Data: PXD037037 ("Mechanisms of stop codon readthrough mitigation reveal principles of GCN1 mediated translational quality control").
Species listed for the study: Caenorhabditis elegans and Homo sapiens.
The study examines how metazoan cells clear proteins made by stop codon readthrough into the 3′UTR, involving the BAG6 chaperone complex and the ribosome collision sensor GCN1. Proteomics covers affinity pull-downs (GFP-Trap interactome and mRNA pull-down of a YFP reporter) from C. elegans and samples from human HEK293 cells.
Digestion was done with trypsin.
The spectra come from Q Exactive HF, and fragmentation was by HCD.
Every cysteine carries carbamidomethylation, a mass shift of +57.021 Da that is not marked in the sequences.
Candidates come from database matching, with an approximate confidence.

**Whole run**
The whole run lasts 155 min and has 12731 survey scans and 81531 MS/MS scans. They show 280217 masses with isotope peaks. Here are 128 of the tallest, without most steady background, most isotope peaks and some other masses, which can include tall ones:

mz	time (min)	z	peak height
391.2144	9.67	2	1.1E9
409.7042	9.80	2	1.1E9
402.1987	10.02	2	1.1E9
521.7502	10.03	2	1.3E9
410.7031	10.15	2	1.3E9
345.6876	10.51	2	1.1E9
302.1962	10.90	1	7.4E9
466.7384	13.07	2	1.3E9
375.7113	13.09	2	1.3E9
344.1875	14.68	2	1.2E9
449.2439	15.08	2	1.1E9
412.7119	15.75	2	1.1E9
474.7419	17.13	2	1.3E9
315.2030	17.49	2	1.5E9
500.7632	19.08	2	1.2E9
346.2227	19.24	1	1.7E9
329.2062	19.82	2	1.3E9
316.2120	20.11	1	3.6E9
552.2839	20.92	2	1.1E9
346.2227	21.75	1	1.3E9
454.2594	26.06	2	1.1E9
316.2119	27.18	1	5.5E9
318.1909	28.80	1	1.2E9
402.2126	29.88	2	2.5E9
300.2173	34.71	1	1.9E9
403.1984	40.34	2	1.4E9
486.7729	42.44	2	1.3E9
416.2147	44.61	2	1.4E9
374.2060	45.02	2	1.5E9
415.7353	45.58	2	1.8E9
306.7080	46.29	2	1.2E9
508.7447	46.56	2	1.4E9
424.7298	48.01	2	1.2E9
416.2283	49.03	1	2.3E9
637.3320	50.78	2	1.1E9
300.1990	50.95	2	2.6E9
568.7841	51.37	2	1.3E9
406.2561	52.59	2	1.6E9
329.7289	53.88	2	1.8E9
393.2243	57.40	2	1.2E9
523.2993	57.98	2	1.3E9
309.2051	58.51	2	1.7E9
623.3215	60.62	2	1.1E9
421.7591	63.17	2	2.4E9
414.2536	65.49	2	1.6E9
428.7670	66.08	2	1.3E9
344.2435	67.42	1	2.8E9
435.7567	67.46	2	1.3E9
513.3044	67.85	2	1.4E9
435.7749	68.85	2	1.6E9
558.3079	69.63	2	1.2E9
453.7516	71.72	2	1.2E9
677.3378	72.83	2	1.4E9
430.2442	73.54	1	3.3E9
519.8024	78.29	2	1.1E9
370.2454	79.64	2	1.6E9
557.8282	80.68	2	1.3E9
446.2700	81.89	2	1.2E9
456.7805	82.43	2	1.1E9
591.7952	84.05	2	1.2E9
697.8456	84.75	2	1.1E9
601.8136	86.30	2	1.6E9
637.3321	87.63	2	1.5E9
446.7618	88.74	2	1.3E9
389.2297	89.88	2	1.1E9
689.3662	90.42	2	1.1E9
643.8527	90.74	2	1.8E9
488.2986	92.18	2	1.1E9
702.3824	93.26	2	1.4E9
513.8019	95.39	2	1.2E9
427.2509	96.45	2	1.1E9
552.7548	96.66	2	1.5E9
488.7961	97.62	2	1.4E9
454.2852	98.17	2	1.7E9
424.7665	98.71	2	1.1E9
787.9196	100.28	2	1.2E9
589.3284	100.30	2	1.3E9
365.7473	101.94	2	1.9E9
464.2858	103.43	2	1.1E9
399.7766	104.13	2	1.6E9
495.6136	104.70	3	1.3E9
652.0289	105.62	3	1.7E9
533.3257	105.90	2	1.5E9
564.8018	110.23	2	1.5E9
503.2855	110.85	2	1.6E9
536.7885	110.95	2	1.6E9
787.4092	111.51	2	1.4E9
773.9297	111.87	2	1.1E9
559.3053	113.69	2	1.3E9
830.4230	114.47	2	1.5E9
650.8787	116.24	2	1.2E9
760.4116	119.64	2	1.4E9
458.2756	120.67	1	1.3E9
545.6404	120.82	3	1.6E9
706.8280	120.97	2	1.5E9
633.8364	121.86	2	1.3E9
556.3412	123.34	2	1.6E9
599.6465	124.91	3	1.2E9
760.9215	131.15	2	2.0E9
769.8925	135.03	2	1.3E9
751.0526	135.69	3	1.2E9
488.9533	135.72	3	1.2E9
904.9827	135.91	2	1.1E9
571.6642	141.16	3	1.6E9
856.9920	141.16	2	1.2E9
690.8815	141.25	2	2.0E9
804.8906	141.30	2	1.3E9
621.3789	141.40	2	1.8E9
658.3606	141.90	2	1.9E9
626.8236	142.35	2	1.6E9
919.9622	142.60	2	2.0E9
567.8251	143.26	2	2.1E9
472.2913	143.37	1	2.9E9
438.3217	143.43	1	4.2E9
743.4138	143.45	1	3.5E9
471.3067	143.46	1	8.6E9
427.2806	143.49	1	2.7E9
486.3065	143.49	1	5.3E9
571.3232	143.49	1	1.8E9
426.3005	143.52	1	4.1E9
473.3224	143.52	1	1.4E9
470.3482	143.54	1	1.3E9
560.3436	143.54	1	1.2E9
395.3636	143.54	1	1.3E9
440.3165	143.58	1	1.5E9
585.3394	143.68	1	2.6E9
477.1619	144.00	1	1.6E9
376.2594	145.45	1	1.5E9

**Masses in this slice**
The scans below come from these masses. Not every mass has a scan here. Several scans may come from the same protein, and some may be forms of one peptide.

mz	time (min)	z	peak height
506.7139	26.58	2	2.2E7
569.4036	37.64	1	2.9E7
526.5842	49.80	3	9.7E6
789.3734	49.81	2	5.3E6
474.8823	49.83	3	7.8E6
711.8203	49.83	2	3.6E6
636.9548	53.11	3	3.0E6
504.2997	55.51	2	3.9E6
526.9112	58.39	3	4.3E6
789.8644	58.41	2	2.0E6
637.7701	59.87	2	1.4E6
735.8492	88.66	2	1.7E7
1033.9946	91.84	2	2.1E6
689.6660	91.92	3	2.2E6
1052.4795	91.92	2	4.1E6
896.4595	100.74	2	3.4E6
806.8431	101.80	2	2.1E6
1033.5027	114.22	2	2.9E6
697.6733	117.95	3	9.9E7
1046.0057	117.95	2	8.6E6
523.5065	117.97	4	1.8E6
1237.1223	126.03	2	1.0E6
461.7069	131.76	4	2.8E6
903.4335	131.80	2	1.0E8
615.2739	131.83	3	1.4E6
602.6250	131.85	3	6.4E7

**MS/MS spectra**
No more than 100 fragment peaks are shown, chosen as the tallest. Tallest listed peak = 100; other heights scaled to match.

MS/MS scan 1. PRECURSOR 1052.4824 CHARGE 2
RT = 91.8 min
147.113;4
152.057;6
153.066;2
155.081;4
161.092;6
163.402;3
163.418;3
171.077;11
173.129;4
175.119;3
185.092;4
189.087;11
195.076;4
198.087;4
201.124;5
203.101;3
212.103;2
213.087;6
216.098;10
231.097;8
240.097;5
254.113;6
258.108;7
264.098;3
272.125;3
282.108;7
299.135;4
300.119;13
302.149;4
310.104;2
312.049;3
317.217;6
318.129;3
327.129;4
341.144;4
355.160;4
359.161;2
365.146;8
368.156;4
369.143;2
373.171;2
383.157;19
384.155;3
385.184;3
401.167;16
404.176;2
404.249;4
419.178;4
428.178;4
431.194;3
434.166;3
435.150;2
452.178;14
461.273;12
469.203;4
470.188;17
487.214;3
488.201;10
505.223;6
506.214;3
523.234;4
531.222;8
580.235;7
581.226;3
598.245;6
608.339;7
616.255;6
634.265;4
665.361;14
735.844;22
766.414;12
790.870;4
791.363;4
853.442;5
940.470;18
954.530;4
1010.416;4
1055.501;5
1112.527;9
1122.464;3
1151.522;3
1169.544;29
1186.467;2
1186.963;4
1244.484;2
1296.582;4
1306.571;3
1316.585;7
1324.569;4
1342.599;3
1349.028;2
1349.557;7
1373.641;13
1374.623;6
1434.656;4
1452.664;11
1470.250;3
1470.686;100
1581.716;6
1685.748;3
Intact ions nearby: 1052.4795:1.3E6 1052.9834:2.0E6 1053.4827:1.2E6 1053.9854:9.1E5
Candidate: ETSTSQPGFGGDSSTGFGSGLK
Posterior probability: 99%
Close rivals: none
Annotation: 147.113 = y1; 155.081 = int. PG; 161.092 = int. TS-CO; 171.077 = int. TS-H2O; 189.087 = int. TS; 198.087 = int. SQ-H2O; 203.101 = a2; 213.087 = b2-H2O; 216.098 = int. SQ; 231.097 = b2; 300.119 = b3-H2O; 302.149 = int. PGF; 317.217 = y3; 318.129 = b3; 401.167 = b4-H2O; 404.176 = int. STSQ; 404.249 = y4; 419.178 = b4; 461.273 = y5; 488.201 = b5-H2O; 506.214 = b5; 531.222 = int. PGFGGD; 608.339 = y6; 616.255 = b6-H2O; 634.265 = b6; 665.361 = y7; 735.844 = y16++; 766.414 = y8; 790.870 = y17-H2O++; 791.363 = y17-NH3++; 853.442 = y9; 940.470 = y10; 1055.501 = y11; 1112.527 = y12; 1151.522 = y13-H2O; 1169.544 = y13; 1373.641 = y15; 1452.664 = y16-H2O; 1470.686 = y16; 1581.716 = y17-NH3

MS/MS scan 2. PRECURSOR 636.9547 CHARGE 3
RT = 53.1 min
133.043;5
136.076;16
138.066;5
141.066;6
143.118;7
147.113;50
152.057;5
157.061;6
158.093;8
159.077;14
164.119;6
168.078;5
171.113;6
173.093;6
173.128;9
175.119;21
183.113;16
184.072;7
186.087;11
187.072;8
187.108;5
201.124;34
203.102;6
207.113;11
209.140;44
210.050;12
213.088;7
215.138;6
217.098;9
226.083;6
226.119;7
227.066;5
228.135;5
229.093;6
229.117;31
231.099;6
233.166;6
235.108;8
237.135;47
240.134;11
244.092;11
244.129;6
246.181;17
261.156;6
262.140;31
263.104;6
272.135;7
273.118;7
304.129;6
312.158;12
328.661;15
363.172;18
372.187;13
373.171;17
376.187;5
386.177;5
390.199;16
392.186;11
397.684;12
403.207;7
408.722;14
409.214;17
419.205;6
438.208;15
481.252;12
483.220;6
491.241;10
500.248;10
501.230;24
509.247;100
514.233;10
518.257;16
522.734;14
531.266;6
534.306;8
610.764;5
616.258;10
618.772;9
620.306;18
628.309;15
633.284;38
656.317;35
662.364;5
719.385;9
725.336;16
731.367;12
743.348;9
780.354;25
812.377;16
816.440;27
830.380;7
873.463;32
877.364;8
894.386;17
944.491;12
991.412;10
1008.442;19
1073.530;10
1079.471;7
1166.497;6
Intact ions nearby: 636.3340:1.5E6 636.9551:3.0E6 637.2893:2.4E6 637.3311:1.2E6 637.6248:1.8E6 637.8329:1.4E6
Candidate: HVSGGAFSSANNFDQQDK
Posterior probability: 99%
Close rivals: none
Annotation: 141.066 = int. SA-H2O; 147.113 = y1; 158.093 = int. AN-CO; 159.077 = int. SA; 186.087 = int. AN; 187.108 = int. VS; 207.113 = int. FS-CO; 209.140 = a2; 217.098 = int. FS-H2O; 229.093 = int. NN; 235.108 = int. FS; 237.135 = b2; 244.092 = int. DQ; 244.129 = y2-H2O; 262.140 = y2; 263.104 = int. FD; 273.118 = int. SAN; 328.661 = b7++; 372.187 = y3-H2O; 373.171 = y3-NH3; 390.199 = y3; 438.208 = b5; 481.252 = a6; 491.241 = b6-H2O; 500.248 = y4-H2O; 501.230 = y4-NH3; 509.247 = b6; 518.257 = y4; 616.258 = y5-NH3; 633.284 = y5; 656.317 = b7; 725.336 = b8-H2O; 743.348 = b8; 780.354 = y6; 812.377 = b9-H2O; 830.380 = b9; 877.364 = y7-NH3; 991.412 = y8-NH3; 1008.442 = y8; 1079.471 = y9
Likely interfering peptide: VTEAGPGGAPVYR, 2+, precursor 637.33. Ions: 175.119 = y1; 201.124 = b2; 534.306 = y4; 662.364 = y6; 719.385 = y7; 816.440 = y8; 873.463 = y9; 944.491 = y10

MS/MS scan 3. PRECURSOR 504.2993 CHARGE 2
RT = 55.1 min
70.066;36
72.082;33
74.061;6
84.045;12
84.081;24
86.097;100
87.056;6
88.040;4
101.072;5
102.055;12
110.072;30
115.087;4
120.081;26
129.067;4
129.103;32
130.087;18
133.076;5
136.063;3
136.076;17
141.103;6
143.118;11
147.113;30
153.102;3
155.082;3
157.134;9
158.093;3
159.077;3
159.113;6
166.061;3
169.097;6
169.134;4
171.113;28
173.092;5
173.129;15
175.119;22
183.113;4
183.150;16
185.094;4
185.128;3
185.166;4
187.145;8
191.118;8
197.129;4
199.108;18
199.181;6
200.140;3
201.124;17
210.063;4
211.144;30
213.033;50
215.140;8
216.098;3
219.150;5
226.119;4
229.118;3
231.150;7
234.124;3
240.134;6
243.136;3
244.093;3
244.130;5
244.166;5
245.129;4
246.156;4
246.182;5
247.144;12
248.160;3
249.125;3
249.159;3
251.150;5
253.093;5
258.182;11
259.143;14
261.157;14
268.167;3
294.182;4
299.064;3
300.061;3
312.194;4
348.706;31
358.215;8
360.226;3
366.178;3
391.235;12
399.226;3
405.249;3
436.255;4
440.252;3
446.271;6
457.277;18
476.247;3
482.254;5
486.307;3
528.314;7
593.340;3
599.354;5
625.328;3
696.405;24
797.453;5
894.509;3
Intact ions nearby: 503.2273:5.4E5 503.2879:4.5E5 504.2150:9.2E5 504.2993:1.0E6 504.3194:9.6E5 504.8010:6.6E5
Candidate: IPTPAAPVNK
Posterior probability: 99%
Close rivals: none
Annotation: 70.066 = imm. P; 72.082 = imm. V; 74.061 = imm. T; 84.081 = imm. K-NH3; 86.097 = imm. L/I; 87.056 = imm. N; 129.103 = y1-H2O; 130.087 = y1-NH3; 147.113 = y1; 183.150 = a2; 211.144 = b2; 240.134 = int. PAA; 244.130 = y2-NH3; 261.157 = y2; 268.167 = int. APV; 294.182 = b3-H2O; 312.194 = b3; 348.706 = y7++; 360.226 = y3; 391.235 = b4-H2O; 399.226 = y8++; 436.255 = int. PAAPV; 440.252 = y4-NH3; 457.277 = y4; 528.314 = y5; 599.354 = y6; 696.405 = y7; 797.453 = y8; 894.509 = y9

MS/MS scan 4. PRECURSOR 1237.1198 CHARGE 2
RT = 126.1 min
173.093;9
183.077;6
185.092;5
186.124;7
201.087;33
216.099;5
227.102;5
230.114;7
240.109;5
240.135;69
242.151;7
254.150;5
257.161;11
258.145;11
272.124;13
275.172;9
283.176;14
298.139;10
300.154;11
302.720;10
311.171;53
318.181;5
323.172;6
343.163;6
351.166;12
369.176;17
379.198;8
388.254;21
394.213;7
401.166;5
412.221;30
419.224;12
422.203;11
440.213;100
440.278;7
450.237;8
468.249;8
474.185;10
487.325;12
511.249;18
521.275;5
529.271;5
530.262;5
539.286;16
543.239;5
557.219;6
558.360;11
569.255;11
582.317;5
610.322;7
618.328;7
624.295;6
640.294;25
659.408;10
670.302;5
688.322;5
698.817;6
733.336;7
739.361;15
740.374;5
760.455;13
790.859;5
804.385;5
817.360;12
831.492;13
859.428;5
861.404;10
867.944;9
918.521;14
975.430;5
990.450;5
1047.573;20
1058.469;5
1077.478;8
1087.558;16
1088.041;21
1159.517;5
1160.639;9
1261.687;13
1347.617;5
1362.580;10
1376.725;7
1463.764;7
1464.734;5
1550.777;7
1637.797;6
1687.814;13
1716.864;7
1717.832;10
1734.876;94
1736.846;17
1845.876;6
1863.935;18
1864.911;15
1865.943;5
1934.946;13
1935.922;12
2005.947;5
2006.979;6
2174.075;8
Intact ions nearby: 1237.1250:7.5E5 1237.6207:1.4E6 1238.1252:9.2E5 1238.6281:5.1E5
Candidate: EAVPAAAEPSSSDTIESATTAVLQK
Posterior probability: 99%
Close rivals: none
Annotation: 173.093 = a2; 183.077 = b2-H2O; 201.087 = b2; 240.135 = int. PAA; 257.161 = y2-H2O; 258.145 = y2-NH3; 272.124 = int. AAE; 275.172 = y2; 298.139 = int. AEP; 300.154 = b3; 311.171 = int. PAAA; 343.163 = int. AAAE; 369.176 = int. AAEP; 379.198 = b4-H2O; 388.254 = y3; 401.166 = int. EPSS; 440.213 = int. PAAAE; 450.237 = b5-H2O; 468.249 = b5; 474.185 = int. PSSSD; 487.325 = y4; 521.275 = b6-H2O; 539.286 = b6; 558.360 = y5; 610.322 = b7; 659.408 = y6; 739.361 = b8; 760.455 = y7; 831.492 = y8; 859.428 = y17-NH3++; 867.944 = y17++; 918.521 = y9; 1047.573 = y10; 1087.558 = y22++; 1160.639 = y11; 1261.687 = y12; 1376.725 = y13; 1463.764 = y14; 1550.777 = y15; 1637.797 = y16; 1716.864 = y17-H2O; 1717.832 = y17-NH3; 1734.876 = y17; 1845.876 = y18-H2O; 1863.935 = y18; 1934.946 = y19; 2174.075 = y22

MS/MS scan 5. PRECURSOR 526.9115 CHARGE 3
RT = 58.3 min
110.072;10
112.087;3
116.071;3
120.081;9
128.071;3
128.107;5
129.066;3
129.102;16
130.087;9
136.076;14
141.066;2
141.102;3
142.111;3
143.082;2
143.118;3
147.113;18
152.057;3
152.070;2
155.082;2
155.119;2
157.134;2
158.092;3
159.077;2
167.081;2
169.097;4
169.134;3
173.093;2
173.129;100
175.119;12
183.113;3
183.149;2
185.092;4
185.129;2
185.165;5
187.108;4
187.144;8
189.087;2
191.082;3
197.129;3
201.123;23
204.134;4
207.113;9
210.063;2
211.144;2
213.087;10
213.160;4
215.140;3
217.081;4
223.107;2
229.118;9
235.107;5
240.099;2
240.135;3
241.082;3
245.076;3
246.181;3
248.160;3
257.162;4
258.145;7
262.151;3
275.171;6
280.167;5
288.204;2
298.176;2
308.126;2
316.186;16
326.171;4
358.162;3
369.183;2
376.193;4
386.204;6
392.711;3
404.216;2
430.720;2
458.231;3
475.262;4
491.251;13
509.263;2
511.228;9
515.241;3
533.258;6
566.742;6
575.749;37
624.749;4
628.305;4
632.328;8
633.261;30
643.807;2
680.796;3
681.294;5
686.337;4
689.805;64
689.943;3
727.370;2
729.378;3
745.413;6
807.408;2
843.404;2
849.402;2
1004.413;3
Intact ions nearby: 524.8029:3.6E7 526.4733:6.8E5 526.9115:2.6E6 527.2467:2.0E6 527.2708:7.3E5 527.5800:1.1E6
Candidate: SILDECN[+0.9840]DRVNSR
Posterior probability: 95%
Close rivals: none
Annotation: 112.087 = imm. R-NH3; 158.092 = y1-NH3; 173.129 = a2; 175.119 = y1; 183.113 = b2-H2O; 201.123 = b2; 217.081 = int. DE-CO; 229.118 = int. LD; 245.076 = int. DE; 262.151 = y2; 316.186 = y5++; 358.162 = int. LDE; 376.193 = y3; 458.231 = y4-NH3; 475.262 = y4; 511.228 = y8++; 566.742 = y9-H2O++; 575.749 = y9++; 624.749 = y10-NH3++; 633.261 = y10++; 680.796 = y11-H2O++; 681.294 = y11-NH3++; 689.805 = y11++; 843.404 = y7-H2O; 1004.413 = y8-NH3

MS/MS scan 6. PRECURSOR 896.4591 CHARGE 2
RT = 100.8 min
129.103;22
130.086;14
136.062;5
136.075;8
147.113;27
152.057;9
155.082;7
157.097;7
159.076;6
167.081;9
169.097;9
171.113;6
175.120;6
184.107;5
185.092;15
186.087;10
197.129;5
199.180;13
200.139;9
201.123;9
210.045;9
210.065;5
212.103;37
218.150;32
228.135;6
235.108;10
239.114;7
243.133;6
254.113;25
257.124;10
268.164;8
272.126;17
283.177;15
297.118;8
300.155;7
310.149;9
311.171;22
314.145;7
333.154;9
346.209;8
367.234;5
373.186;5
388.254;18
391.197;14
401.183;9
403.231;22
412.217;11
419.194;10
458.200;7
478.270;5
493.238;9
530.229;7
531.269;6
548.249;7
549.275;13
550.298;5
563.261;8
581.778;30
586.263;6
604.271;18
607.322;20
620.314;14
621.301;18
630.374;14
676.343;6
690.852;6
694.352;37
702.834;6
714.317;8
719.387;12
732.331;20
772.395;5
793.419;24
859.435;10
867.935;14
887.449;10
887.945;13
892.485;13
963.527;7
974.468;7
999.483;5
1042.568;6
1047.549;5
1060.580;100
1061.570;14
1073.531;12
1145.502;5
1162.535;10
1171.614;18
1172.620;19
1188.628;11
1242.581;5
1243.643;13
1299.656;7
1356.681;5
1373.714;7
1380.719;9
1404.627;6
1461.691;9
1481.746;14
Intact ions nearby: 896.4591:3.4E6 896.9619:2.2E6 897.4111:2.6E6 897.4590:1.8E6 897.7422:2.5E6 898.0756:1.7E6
Candidate: PSSFGQQPAVVSGFGGAAK
Posterior probability: 99%
Close rivals: none
Annotation: 129.103 = y1-H2O; 130.086 = y1-NH3; 147.113 = y1; 157.097 = a2; 167.081 = b2-H2O; 169.097 = int. PA; 171.113 = int. AV; 185.092 = b2; 186.087 = int. GQ; 200.139 = y2-H2O; 201.123 = y2-NH3; 218.150 = y2; 235.108 = int. SF; 254.113 = b3-H2O; 257.124 = int. QQ; 268.164 = int. PAV; 272.126 = b3; 314.145 = int. GQQ; 333.154 = int. FGQ; 346.209 = y4; 367.234 = int. PAVV; 391.197 = a4; 401.183 = b4-H2O; 403.231 = y5; 419.194 = b4; 458.200 = b5-H2O; 550.298 = y6; 586.263 = b6-H2O; 604.271 = b6; 607.322 = y7; 676.343 = y8-H2O; 694.352 = y8; 714.317 = b7-H2O; 732.331 = b7; 793.419 = y9; 887.449 = parent-H2O++; 887.945 = parent-NH3++; 892.485 = y10; 963.527 = y11; 999.483 = b10; 1042.568 = y12-H2O; 1060.580 = y12; 1171.614 = y13-NH3; 1172.620 = y13-NH3 13C; 1188.628 = y13; 1299.656 = y14-NH3; 1356.681 = y15-NH3; 1373.714 = y15

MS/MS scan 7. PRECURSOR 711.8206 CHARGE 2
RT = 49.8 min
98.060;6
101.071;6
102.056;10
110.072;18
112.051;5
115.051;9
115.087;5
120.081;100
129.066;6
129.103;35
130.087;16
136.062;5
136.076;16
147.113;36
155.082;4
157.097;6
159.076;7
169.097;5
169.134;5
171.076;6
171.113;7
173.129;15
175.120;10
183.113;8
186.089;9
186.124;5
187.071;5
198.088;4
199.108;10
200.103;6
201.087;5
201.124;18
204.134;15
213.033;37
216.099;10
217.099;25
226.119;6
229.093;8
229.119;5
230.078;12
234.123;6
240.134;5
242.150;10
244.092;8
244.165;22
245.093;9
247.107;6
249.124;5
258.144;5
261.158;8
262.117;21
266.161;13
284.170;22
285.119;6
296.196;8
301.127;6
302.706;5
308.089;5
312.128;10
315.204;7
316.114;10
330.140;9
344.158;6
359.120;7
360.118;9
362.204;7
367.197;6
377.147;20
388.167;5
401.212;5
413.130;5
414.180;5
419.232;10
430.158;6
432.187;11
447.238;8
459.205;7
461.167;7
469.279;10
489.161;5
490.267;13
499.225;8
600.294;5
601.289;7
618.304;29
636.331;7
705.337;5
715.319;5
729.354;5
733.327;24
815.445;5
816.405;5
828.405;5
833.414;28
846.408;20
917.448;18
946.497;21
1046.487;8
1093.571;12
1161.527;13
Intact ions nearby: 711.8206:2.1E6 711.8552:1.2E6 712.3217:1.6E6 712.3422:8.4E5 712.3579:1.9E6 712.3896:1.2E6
Candidate: FNDEALDGNYHK
Posterior probability: 99%
Close rivals: none
Annotation: 102.056 = imm. E; 110.072 = imm. H; 120.081 = imm. F; 129.103 = y1-H2O; 130.087 = y1-NH3; 136.076 = imm. Y; 147.113 = y1; 234.123 = a2; 245.093 = b2-NH3; 262.117 = b2; 266.161 = y2-H2O; 284.170 = y2; 316.114 = int. DEA; 359.120 = int. NDE; 360.118 = b3-NH3; 377.147 = b3; 430.158 = int. NDEA; 447.238 = y3; 489.161 = b4-NH3; 618.304 = y5; 715.319 = y6-H2O; 733.327 = y6; 828.405 = y7-H2O; 846.408 = y7; 917.448 = y8; 1046.487 = y9; 1161.527 = y10
Likely interfering peptide: GGNTFLSQQAGTNK, 2+, precursor 711.86. Ions: 115.051 = b2; 229.093 = b3; 261.158 = y2; 330.140 = b4; 362.204 = y3; 833.414 = y8; 946.497 = y9; 1093.571 = y10

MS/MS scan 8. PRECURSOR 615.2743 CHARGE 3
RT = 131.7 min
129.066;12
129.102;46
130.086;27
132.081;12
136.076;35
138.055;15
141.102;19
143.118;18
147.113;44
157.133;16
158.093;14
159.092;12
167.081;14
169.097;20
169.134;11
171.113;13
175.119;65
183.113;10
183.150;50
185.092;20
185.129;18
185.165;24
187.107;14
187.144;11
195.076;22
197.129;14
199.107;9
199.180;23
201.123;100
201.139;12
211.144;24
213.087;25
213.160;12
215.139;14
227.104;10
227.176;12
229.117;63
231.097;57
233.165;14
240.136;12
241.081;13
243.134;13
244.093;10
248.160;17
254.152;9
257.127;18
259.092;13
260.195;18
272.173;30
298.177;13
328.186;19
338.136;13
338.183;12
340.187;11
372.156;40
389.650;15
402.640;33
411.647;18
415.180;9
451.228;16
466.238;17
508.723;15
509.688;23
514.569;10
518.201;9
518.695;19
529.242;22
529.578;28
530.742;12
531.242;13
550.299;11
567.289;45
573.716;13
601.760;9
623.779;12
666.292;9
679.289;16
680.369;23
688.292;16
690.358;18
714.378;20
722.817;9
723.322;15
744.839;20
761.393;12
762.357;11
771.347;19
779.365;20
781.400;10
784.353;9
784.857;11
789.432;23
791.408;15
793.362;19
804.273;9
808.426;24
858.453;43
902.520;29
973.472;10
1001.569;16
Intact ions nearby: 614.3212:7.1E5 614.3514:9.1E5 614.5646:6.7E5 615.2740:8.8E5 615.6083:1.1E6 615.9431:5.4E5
Candidate: EEPLEADVDQLTQYR + a calcium ion in place of two protons (+37.947 Da) (site open)
Posterior probability: 90%
Close rivals: none
Annotation: 136.076 = imm. Y; 158.093 = y1-NH3; 175.119 = y1; 231.097 = a2; 241.081 = b2-H2O; 259.092 = b2; 338.136 = b3-H2O; 338.183 = y2; 340.187 = int. EPL; 466.238 = y3; 529.242 = y13+++; 529.578 = y13+++ 13C; 567.289 = y4; 623.779 = y10++; 679.289 = y11-H2O++; 680.369 = y5; 688.292 = y11++; 744.839 = y12++; 784.353 = y13-H2O++; 784.857 = y13-NH3++; 791.408 = y6-NH3; 793.362 = y13++; 804.273 = b7-H2O; 808.426 = y6

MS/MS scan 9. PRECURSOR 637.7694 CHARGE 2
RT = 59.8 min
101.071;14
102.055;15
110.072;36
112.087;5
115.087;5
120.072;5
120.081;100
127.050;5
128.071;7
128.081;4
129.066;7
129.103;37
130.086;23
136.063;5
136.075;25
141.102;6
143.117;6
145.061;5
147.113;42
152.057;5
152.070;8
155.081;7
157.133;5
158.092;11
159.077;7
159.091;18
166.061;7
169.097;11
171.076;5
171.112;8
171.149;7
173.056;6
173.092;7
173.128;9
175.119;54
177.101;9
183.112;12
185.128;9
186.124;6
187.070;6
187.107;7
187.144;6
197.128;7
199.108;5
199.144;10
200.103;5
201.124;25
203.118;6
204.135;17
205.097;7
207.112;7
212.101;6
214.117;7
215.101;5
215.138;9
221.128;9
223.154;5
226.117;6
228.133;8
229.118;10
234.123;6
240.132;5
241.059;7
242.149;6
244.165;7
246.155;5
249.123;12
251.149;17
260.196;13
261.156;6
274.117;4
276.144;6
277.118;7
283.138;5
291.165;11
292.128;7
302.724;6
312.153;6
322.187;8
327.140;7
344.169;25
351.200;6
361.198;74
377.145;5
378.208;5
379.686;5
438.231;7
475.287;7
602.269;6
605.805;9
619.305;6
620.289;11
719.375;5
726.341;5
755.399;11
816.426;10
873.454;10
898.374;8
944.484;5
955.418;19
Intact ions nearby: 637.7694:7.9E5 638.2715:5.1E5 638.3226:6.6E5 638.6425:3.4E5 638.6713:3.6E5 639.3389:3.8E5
Candidate: N[+0.9840]GFGGDSSNSFGK
Posterior probability: 98%
Close rivals: none
Annotation: 120.081 = imm. F; 129.103 = y1-H2O; 130.086 = y1-NH3; 145.061 = a2; 147.113 = y1; 173.056 = b2; 186.124 = y2-H2O; 187.107 = y2-NH3; 204.135 = y2; 292.128 = a3; 351.200 = y3; 377.145 = b4; 438.231 = y4; 726.341 = y7; 898.374 = y9; 955.418 = y10

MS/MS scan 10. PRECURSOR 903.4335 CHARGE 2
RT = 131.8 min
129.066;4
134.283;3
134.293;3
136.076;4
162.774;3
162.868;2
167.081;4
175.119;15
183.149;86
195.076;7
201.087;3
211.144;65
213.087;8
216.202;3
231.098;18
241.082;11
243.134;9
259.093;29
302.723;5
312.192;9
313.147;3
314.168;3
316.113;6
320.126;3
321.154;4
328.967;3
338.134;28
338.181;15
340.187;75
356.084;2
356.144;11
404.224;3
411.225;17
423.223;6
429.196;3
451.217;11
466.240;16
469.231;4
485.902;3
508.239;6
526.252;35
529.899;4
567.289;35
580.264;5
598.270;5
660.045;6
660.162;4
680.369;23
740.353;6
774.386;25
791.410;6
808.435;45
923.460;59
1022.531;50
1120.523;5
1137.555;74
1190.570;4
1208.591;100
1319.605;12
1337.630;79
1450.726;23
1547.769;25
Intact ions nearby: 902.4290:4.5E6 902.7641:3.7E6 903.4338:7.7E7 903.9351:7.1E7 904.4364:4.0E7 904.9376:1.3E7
Compared with scan 8, this peptide measures about 37.95 Da lighter. Shared peaks include that scan's b2, y1, y2, y3, y4, y5 and y6. Shifted by that mass, divided by the ion's charge: scan 8's y13++ to 774.386.
Candidate: EEPLEADVDQLTQYR
Posterior probability: 99%
Close rivals: none
Annotation: 136.076 = imm. Y; 175.119 = y1; 183.149 = int. PL-CO; 201.087 = int. EA; 211.144 = int. PL; 231.098 = a2; 241.082 = b2-H2O; 243.134 = int. LE; 259.093 = b2; 316.113 = int. EAD; 321.154 = y2-NH3; 338.134 = b3-H2O; 338.181 = y2; 340.187 = int. EPL; 356.144 = b3; 411.225 = int. PLEA; 429.196 = int. LEAD; 451.217 = b4-H2O; 466.240 = y3; 469.231 = b4; 526.252 = int. PLEAD; 567.289 = y4; 580.264 = b5-H2O; 598.270 = b5; 680.369 = y5; 774.386 = y13++; 791.410 = y6-NH3; 808.435 = y6; 923.460 = y7; 1022.531 = y8; 1120.523 = y9-NH3; 1137.555 = y9; 1190.570 = y10-H2O; 1208.591 = y10; 1319.605 = y11-H2O; 1337.630 = y11; 1450.726 = y12; 1547.769 = y13

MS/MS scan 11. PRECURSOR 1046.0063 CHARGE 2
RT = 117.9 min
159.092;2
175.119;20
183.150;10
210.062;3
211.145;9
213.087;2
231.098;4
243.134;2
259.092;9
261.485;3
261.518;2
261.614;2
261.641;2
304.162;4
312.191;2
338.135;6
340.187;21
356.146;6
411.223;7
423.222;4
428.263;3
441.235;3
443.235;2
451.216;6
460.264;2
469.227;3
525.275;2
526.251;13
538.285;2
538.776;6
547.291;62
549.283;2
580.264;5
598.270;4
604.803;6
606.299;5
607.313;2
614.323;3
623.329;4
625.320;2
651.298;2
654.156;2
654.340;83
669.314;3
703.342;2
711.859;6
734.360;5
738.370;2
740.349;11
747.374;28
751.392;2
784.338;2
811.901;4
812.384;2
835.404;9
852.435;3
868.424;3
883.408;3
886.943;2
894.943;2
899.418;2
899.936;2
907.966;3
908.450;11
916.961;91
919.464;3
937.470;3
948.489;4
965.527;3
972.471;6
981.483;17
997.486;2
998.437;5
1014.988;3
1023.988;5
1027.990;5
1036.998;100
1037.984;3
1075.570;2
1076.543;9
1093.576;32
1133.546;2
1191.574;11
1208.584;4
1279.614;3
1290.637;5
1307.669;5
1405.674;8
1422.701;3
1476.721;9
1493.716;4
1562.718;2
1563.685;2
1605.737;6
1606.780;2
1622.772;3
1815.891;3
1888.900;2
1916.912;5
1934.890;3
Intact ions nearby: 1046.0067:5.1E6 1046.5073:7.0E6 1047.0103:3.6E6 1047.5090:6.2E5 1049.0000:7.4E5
Against scan 10, the neutral mass is about 285.15 Da heavier. The peaks in common include scan 10's b2, b3, b4, b5 and y1. Moved by the same mass: that scan's y2 to 623.329 (y4 here), y3 to 751.392 (y5 here), y4 to 852.435 (y6 here), y5 to 965.527 (y7 here), y6 to 1093.576 (y8 here).
Candidate: EEPLEADVDQLTQYRER
Posterior probability: 99%
Close rivals: none
Annotation: 175.119 = y1; 183.150 = int. PL-CO; 211.145 = int. PL; 231.098 = a2; 243.134 = int. LE; 259.092 = b2; 304.162 = y2; 338.135 = b3-H2O; 340.187 = int. EPL; 356.146 = b3; 411.223 = int. PLEA; 441.235 = a4; 443.235 = y3-NH3; 451.216 = b4-H2O; 460.264 = y3; 469.227 = b4; 526.251 = int. PLEAD; 538.285 = y8-H2O++; 538.776 = y8-NH3++; 547.291 = y8++; 549.283 = int. TQYR; 580.264 = b5-H2O; 598.270 = b5; 604.803 = y9++; 606.299 = y4-NH3; 623.329 = y4; 625.320 = int. PLEADV; 651.298 = b6-H2O; 654.340 = y10++; 669.314 = b6; 703.342 = y11-NH3++; 711.859 = y11++; 734.360 = y5-NH3; 738.370 = y12-H2O++; 747.374 = y12++; 751.392 = y5; 784.338 = b7; 811.901 = y13++; 835.404 = y6-NH3; 852.435 = y6; 868.424 = y14++; 883.408 = b8; 907.966 = y15-H2O++; 908.450 = y15-NH3++; 916.961 = y15++; 948.489 = y7-NH3; 965.527 = y7; 972.471 = y16-H2O++; 981.483 = y16++; 998.437 = b9; 1036.998 = parent-H2O++; 1075.570 = y8-H2O; 1076.543 = y8-NH3; 1093.576 = y8; 1191.574 = y9-NH3; 1208.584 = y9; 1290.637 = y10-NH3; 1307.669 = y10; 1405.674 = y11-NH3; 1422.701 = y11; 1476.721 = y12-NH3; 1493.716 = y12; 1605.737 = y13-NH3; 1622.772 = y13; 1815.891 = y15-NH3; 1888.900 = a16; 1916.912 = b16

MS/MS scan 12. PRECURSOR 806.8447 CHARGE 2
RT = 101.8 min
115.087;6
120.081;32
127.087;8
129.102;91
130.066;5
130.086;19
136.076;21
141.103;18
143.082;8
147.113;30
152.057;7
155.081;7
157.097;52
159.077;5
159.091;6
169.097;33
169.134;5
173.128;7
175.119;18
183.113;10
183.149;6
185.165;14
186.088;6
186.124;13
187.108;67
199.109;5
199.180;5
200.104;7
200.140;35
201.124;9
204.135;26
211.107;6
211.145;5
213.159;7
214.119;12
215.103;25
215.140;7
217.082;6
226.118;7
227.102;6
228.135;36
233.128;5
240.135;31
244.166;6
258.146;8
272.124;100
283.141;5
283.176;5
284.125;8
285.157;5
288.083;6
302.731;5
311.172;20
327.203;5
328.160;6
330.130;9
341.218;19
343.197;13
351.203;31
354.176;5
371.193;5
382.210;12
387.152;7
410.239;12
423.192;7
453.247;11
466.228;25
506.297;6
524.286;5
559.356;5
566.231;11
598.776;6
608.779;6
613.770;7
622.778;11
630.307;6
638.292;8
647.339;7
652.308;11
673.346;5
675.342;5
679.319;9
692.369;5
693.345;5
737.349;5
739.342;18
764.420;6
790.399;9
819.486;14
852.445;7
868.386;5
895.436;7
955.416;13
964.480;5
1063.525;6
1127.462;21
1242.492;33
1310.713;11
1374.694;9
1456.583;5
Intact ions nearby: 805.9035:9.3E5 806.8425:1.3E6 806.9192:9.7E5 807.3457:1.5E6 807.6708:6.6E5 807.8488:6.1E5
Candidate: GVDVDGDSESWDFGK
Posterior probability: 99%
Close rivals: none
Annotation: 120.081 = imm. F; 129.102 = a2; 130.086 = y1-NH3; 147.113 = y1; 157.097 = b2; 159.091 = imm. W; 186.124 = y2-H2O; 187.108 = y2-NH3; 204.135 = y2; 215.103 = int. VD; 217.082 = int. SE; 272.124 = b3; 288.083 = int. DGD; 330.130 = int. DVD; 343.197 = a4; 351.203 = y3; 371.193 = b4; 387.152 = int. DVDG; 466.228 = y4; 652.308 = y5; 739.342 = y6; 868.386 = y7; 955.416 = y8; 1127.462 = y10; 1242.492 = y11; 1456.583 = y13

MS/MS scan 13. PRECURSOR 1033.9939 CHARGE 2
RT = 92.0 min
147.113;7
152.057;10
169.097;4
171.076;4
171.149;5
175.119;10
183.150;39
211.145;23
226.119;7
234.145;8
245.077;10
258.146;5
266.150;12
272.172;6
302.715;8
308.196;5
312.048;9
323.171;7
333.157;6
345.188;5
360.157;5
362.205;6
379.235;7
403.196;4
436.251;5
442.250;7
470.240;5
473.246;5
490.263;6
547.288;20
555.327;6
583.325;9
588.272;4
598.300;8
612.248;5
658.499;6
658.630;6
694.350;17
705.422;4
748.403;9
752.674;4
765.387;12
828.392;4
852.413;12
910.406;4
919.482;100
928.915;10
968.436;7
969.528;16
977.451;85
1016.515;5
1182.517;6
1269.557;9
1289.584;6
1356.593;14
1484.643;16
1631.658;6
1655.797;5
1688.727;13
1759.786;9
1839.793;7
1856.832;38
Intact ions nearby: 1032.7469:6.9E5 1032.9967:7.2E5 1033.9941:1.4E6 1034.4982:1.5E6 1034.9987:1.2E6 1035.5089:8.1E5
Candidate: LPPAGFGASSSNESAFGQQSK
Posterior probability: 99%
Close rivals: none
Annotation: 147.113 = y1; 169.097 = int. PA; 183.150 = a2; 211.145 = b2; 226.119 = int. PAG; 234.145 = y2; 266.150 = int. PPA; 308.196 = b3; 323.171 = int. PPAG; 333.157 = int. FGQ; 362.205 = y3; 379.235 = b4; 436.251 = b5; 470.240 = int. PPAGF; 490.263 = y4; 547.288 = y5; 555.327 = a6; 583.325 = b6; 694.350 = y6; 765.387 = y7; 852.413 = y8; 928.915 = y19++; 968.436 = y20-H2O++; 977.451 = y20++; 1182.517 = y11; 1269.557 = y12; 1356.593 = y13; 1484.643 = y15; 1688.727 = y17; 1759.786 = y18; 1839.793 = y19-NH3; 1856.832 = y19

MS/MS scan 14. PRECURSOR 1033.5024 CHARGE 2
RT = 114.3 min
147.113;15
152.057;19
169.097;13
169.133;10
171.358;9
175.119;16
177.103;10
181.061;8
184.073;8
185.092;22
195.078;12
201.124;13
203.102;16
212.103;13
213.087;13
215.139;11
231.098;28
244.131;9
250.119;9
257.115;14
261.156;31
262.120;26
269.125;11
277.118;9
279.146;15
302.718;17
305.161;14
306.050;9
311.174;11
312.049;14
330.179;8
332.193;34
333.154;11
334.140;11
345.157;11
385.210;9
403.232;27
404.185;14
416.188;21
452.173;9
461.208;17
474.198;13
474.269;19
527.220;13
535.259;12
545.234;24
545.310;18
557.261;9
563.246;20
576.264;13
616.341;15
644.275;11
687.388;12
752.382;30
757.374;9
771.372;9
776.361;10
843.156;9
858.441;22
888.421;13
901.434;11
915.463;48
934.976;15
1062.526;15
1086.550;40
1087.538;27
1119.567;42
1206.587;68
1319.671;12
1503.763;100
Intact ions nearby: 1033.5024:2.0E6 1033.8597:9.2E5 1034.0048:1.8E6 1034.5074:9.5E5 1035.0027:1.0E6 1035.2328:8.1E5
Candidate: TEFGGAPSLSGFGGNAAAAAANK
Posterior probability: 99%
Close rivals: none
Annotation: 147.113 = y1; 169.097 = int. AP; 185.092 = int. PS; 201.124 = int. SL; 203.102 = a2; 213.087 = b2-H2O; 231.098 = b2; 244.131 = y2-NH3; 261.156 = y2; 262.120 = int. FGG; 277.118 = int. EF; 332.193 = y3; 333.154 = int. FGGA; 334.140 = int. EFG; 385.210 = int. PSLS; 403.232 = y4; 474.198 = b5-H2O; 474.269 = y5; 545.234 = b6-H2O; 545.310 = y6; 563.246 = b6; 616.341 = y7; 687.388 = y8; 752.382 = y17++; 858.441 = y10; 915.463 = y11; 1062.526 = y12; 1119.567 = y13; 1206.587 = y14; 1319.671 = y15; 1503.763 = y17

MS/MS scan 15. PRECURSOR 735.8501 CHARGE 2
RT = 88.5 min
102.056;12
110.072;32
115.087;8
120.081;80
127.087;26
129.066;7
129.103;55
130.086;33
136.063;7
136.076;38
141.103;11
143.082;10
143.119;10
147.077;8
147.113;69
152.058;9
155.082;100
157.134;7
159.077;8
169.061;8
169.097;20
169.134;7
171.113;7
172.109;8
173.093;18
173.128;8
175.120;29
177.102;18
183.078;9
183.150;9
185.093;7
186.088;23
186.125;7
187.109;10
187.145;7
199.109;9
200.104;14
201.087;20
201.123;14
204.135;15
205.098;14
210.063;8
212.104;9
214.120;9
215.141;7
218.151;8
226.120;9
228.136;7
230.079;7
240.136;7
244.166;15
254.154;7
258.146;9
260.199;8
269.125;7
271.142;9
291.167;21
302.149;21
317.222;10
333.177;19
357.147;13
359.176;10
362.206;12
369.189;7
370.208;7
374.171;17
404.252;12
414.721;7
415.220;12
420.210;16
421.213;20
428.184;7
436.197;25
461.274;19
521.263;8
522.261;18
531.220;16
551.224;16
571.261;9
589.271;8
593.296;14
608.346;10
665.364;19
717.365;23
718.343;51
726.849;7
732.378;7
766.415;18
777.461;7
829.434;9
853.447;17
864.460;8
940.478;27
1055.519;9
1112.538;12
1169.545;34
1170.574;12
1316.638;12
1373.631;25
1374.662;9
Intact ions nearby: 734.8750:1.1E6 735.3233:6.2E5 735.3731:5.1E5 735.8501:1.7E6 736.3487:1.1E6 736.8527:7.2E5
Relative to scan 1, the neutral mass is about 633.26 Da lighter. Recurring here: scan 1's y7, y8, y9, y10, y11, y12, y13 and y15.
Candidate: PGFGGDSSTGFGSGLK
Posterior probability: 99%
Close rivals: none
Annotation: 120.081 = imm. F; 127.087 = a2; 129.103 = y1-H2O; 130.086 = y1-NH3; 147.113 = y1; 155.082 = b2; 230.079 = int. GGD; 240.136 = int. SGL-H2O; 258.146 = int. SGL; 260.199 = y2; 302.149 = b3; 317.222 = y3; 359.176 = b4; 404.252 = y4; 461.274 = y5; 531.220 = b6; 608.346 = y6; 665.364 = y7; 726.849 = parent-H2O++; 766.415 = y8; 853.447 = y9; 940.478 = y10; 1055.519 = y11; 1112.538 = y12; 1169.545 = y13; 1316.638 = y14; 1373.631 = y15

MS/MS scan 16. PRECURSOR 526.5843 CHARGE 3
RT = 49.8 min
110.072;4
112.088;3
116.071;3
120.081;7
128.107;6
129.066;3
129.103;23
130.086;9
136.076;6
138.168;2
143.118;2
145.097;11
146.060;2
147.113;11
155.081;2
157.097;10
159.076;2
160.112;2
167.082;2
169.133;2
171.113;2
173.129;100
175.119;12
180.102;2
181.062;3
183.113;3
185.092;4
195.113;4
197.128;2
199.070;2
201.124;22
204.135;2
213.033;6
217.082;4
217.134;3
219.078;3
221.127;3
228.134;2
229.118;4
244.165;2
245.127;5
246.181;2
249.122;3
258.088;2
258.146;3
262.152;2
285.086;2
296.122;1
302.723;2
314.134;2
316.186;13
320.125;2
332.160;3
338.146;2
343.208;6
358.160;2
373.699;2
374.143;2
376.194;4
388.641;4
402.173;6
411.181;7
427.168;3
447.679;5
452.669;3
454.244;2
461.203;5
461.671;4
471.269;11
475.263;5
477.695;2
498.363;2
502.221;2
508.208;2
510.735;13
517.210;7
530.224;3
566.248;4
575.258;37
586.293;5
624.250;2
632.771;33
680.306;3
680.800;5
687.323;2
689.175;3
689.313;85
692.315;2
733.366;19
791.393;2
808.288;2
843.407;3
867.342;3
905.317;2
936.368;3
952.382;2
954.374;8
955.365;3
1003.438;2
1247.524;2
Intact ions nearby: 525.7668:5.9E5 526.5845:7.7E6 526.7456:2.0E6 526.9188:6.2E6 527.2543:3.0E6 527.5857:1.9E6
Relative to scan 5, the neutral mass is about 0.98 Da lighter. Recurring here: that scan's b2, y1, y2, y3, y4 and y5++. Shifted by that mass, divided by the ion's charge: that scan's y8++ to 510.735, y9++ to 575.258, y10++ to 632.771, y11++ to 689.313.
Candidate: SILDECNDRVNSR
Posterior probability: 99%
Close rivals: none
Annotation: 112.088 = imm. R-NH3; 173.129 = a2; 175.119 = y1; 183.113 = b2-H2O; 201.124 = b2; 229.118 = int. LD; 245.127 = y2-NH3; 262.152 = y2; 316.186 = y5++; 358.160 = int. LDE; 373.699 = y6++; 376.194 = y3; 475.263 = y4; 502.221 = y8-NH3++; 510.735 = y8++; 566.248 = y9-H2O++; 575.258 = y9++; 632.771 = y10++; 680.306 = y11-H2O++; 680.800 = y11-NH3++; 689.313 = y11++; 843.407 = y7-NH3; 1003.438 = y8-NH3

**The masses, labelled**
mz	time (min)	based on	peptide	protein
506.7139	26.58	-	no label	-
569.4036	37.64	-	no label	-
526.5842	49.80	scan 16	SILDECNDRVNSR	Cytochrome b-c1 complex subunit 6 (O45864)
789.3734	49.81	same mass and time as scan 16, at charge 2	SILDECNDRVNSR	Cytochrome b-c1 complex subunit 6 (O45864)
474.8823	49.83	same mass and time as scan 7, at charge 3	FNDEALDGNYHK	mig-6
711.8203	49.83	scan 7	FNDEALDGNYHK	mig-6
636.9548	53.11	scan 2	HVSGGAFSSANNFDQQDK	glh-4
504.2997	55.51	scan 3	IPTPAAPVNK	Sjogren's syndrome/scleroderma autoantigen 1 (Autoantigen p27) (G5EEN7)
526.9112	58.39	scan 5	SILDECN[+0.9840]DRVNSR	Cytochrome b-c1 complex subunit 6 (O45864)
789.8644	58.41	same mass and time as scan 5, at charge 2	SILDECN[+0.9840]DRVNSR	Cytochrome b-c1 complex subunit 6 (O45864)
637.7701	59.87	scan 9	N[+0.9840]GFGGDSSNSFGK	glh-4
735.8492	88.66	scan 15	PGFGGDSSTGFGSGLK	glh-4
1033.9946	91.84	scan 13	LPPAGFGASSSNESAFGQQSK	glh-4
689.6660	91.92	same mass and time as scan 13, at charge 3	LPPAGFGASSSNESAFGQQSK	glh-4
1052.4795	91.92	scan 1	ETSTSQPGFGGDSSTGFGSGLK	glh-4
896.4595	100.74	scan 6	PSSFGQQPAVVSGFGGAAK	glh-4
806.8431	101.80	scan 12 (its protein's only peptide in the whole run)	GVDVDGDSESWDFGK	S-formylglutathione hydrolase (G5EF86) (rests on one peptide)
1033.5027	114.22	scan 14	TEFGGAPSLSGFGGNAAAAAANK	glh-4
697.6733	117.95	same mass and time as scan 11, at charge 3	EEPLEADVDQLTQYRER	Cytochrome b-c1 complex subunit 6 (O45864)
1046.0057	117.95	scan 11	EEPLEADVDQLTQYRER	Cytochrome b-c1 complex subunit 6 (O45864)
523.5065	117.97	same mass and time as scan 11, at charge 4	EEPLEADVDQLTQYRER	Cytochrome b-c1 complex subunit 6 (O45864)
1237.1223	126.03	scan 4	EAVPAAAEPSSSDTIESATTAVLQK	Sjogren's syndrome/scleroderma autoantigen 1 (Autoantigen p27) (G5EEN7)
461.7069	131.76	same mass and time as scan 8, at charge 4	EEPLEADVDQLTQYR with a calcium ion in place of two protons (+37.947 Da) (unlocalised)	Cytochrome b-c1 complex subunit 6 (O45864)
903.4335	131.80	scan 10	EEPLEADVDQLTQYR	Cytochrome b-c1 complex subunit 6 (O45864)
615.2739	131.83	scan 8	EEPLEADVDQLTQYR, carrying a calcium ion in place of two protons (+37.947 Da) at an undetermined site	Cytochrome b-c1 complex subunit 6 (O45864)
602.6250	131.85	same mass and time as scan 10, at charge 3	EEPLEADVDQLTQYR	Cytochrome b-c1 complex subunit 6 (O45864)

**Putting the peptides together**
- Scans 1, 2, 6, 9, 13, 14 and 15: 7 peptides of ATP-dependent RNA helicase glh-4 (glh-4, O76743). These scans cover residues 74-96, 149-166, 206-224, 252-273, 457-477 and 485-497 of its 1156 residues.
- Scans 3 and 4: 2 peptides of Sjogren's syndrome/scleroderma autoantigen 1 (Autoantigen p27) (CELE_Y39A1A.3, G5EEN7). These scans cover residues 125-134 and 151-175 of its 211 residues.
- Scans 5, 8, 10, 11 and 16: 3 peptides of Cytochrome b-c1 complex subunit 6 (CELE_T27E9.2, O45864). These scans cover residues 6-22 and 32-44 of its 75 residues.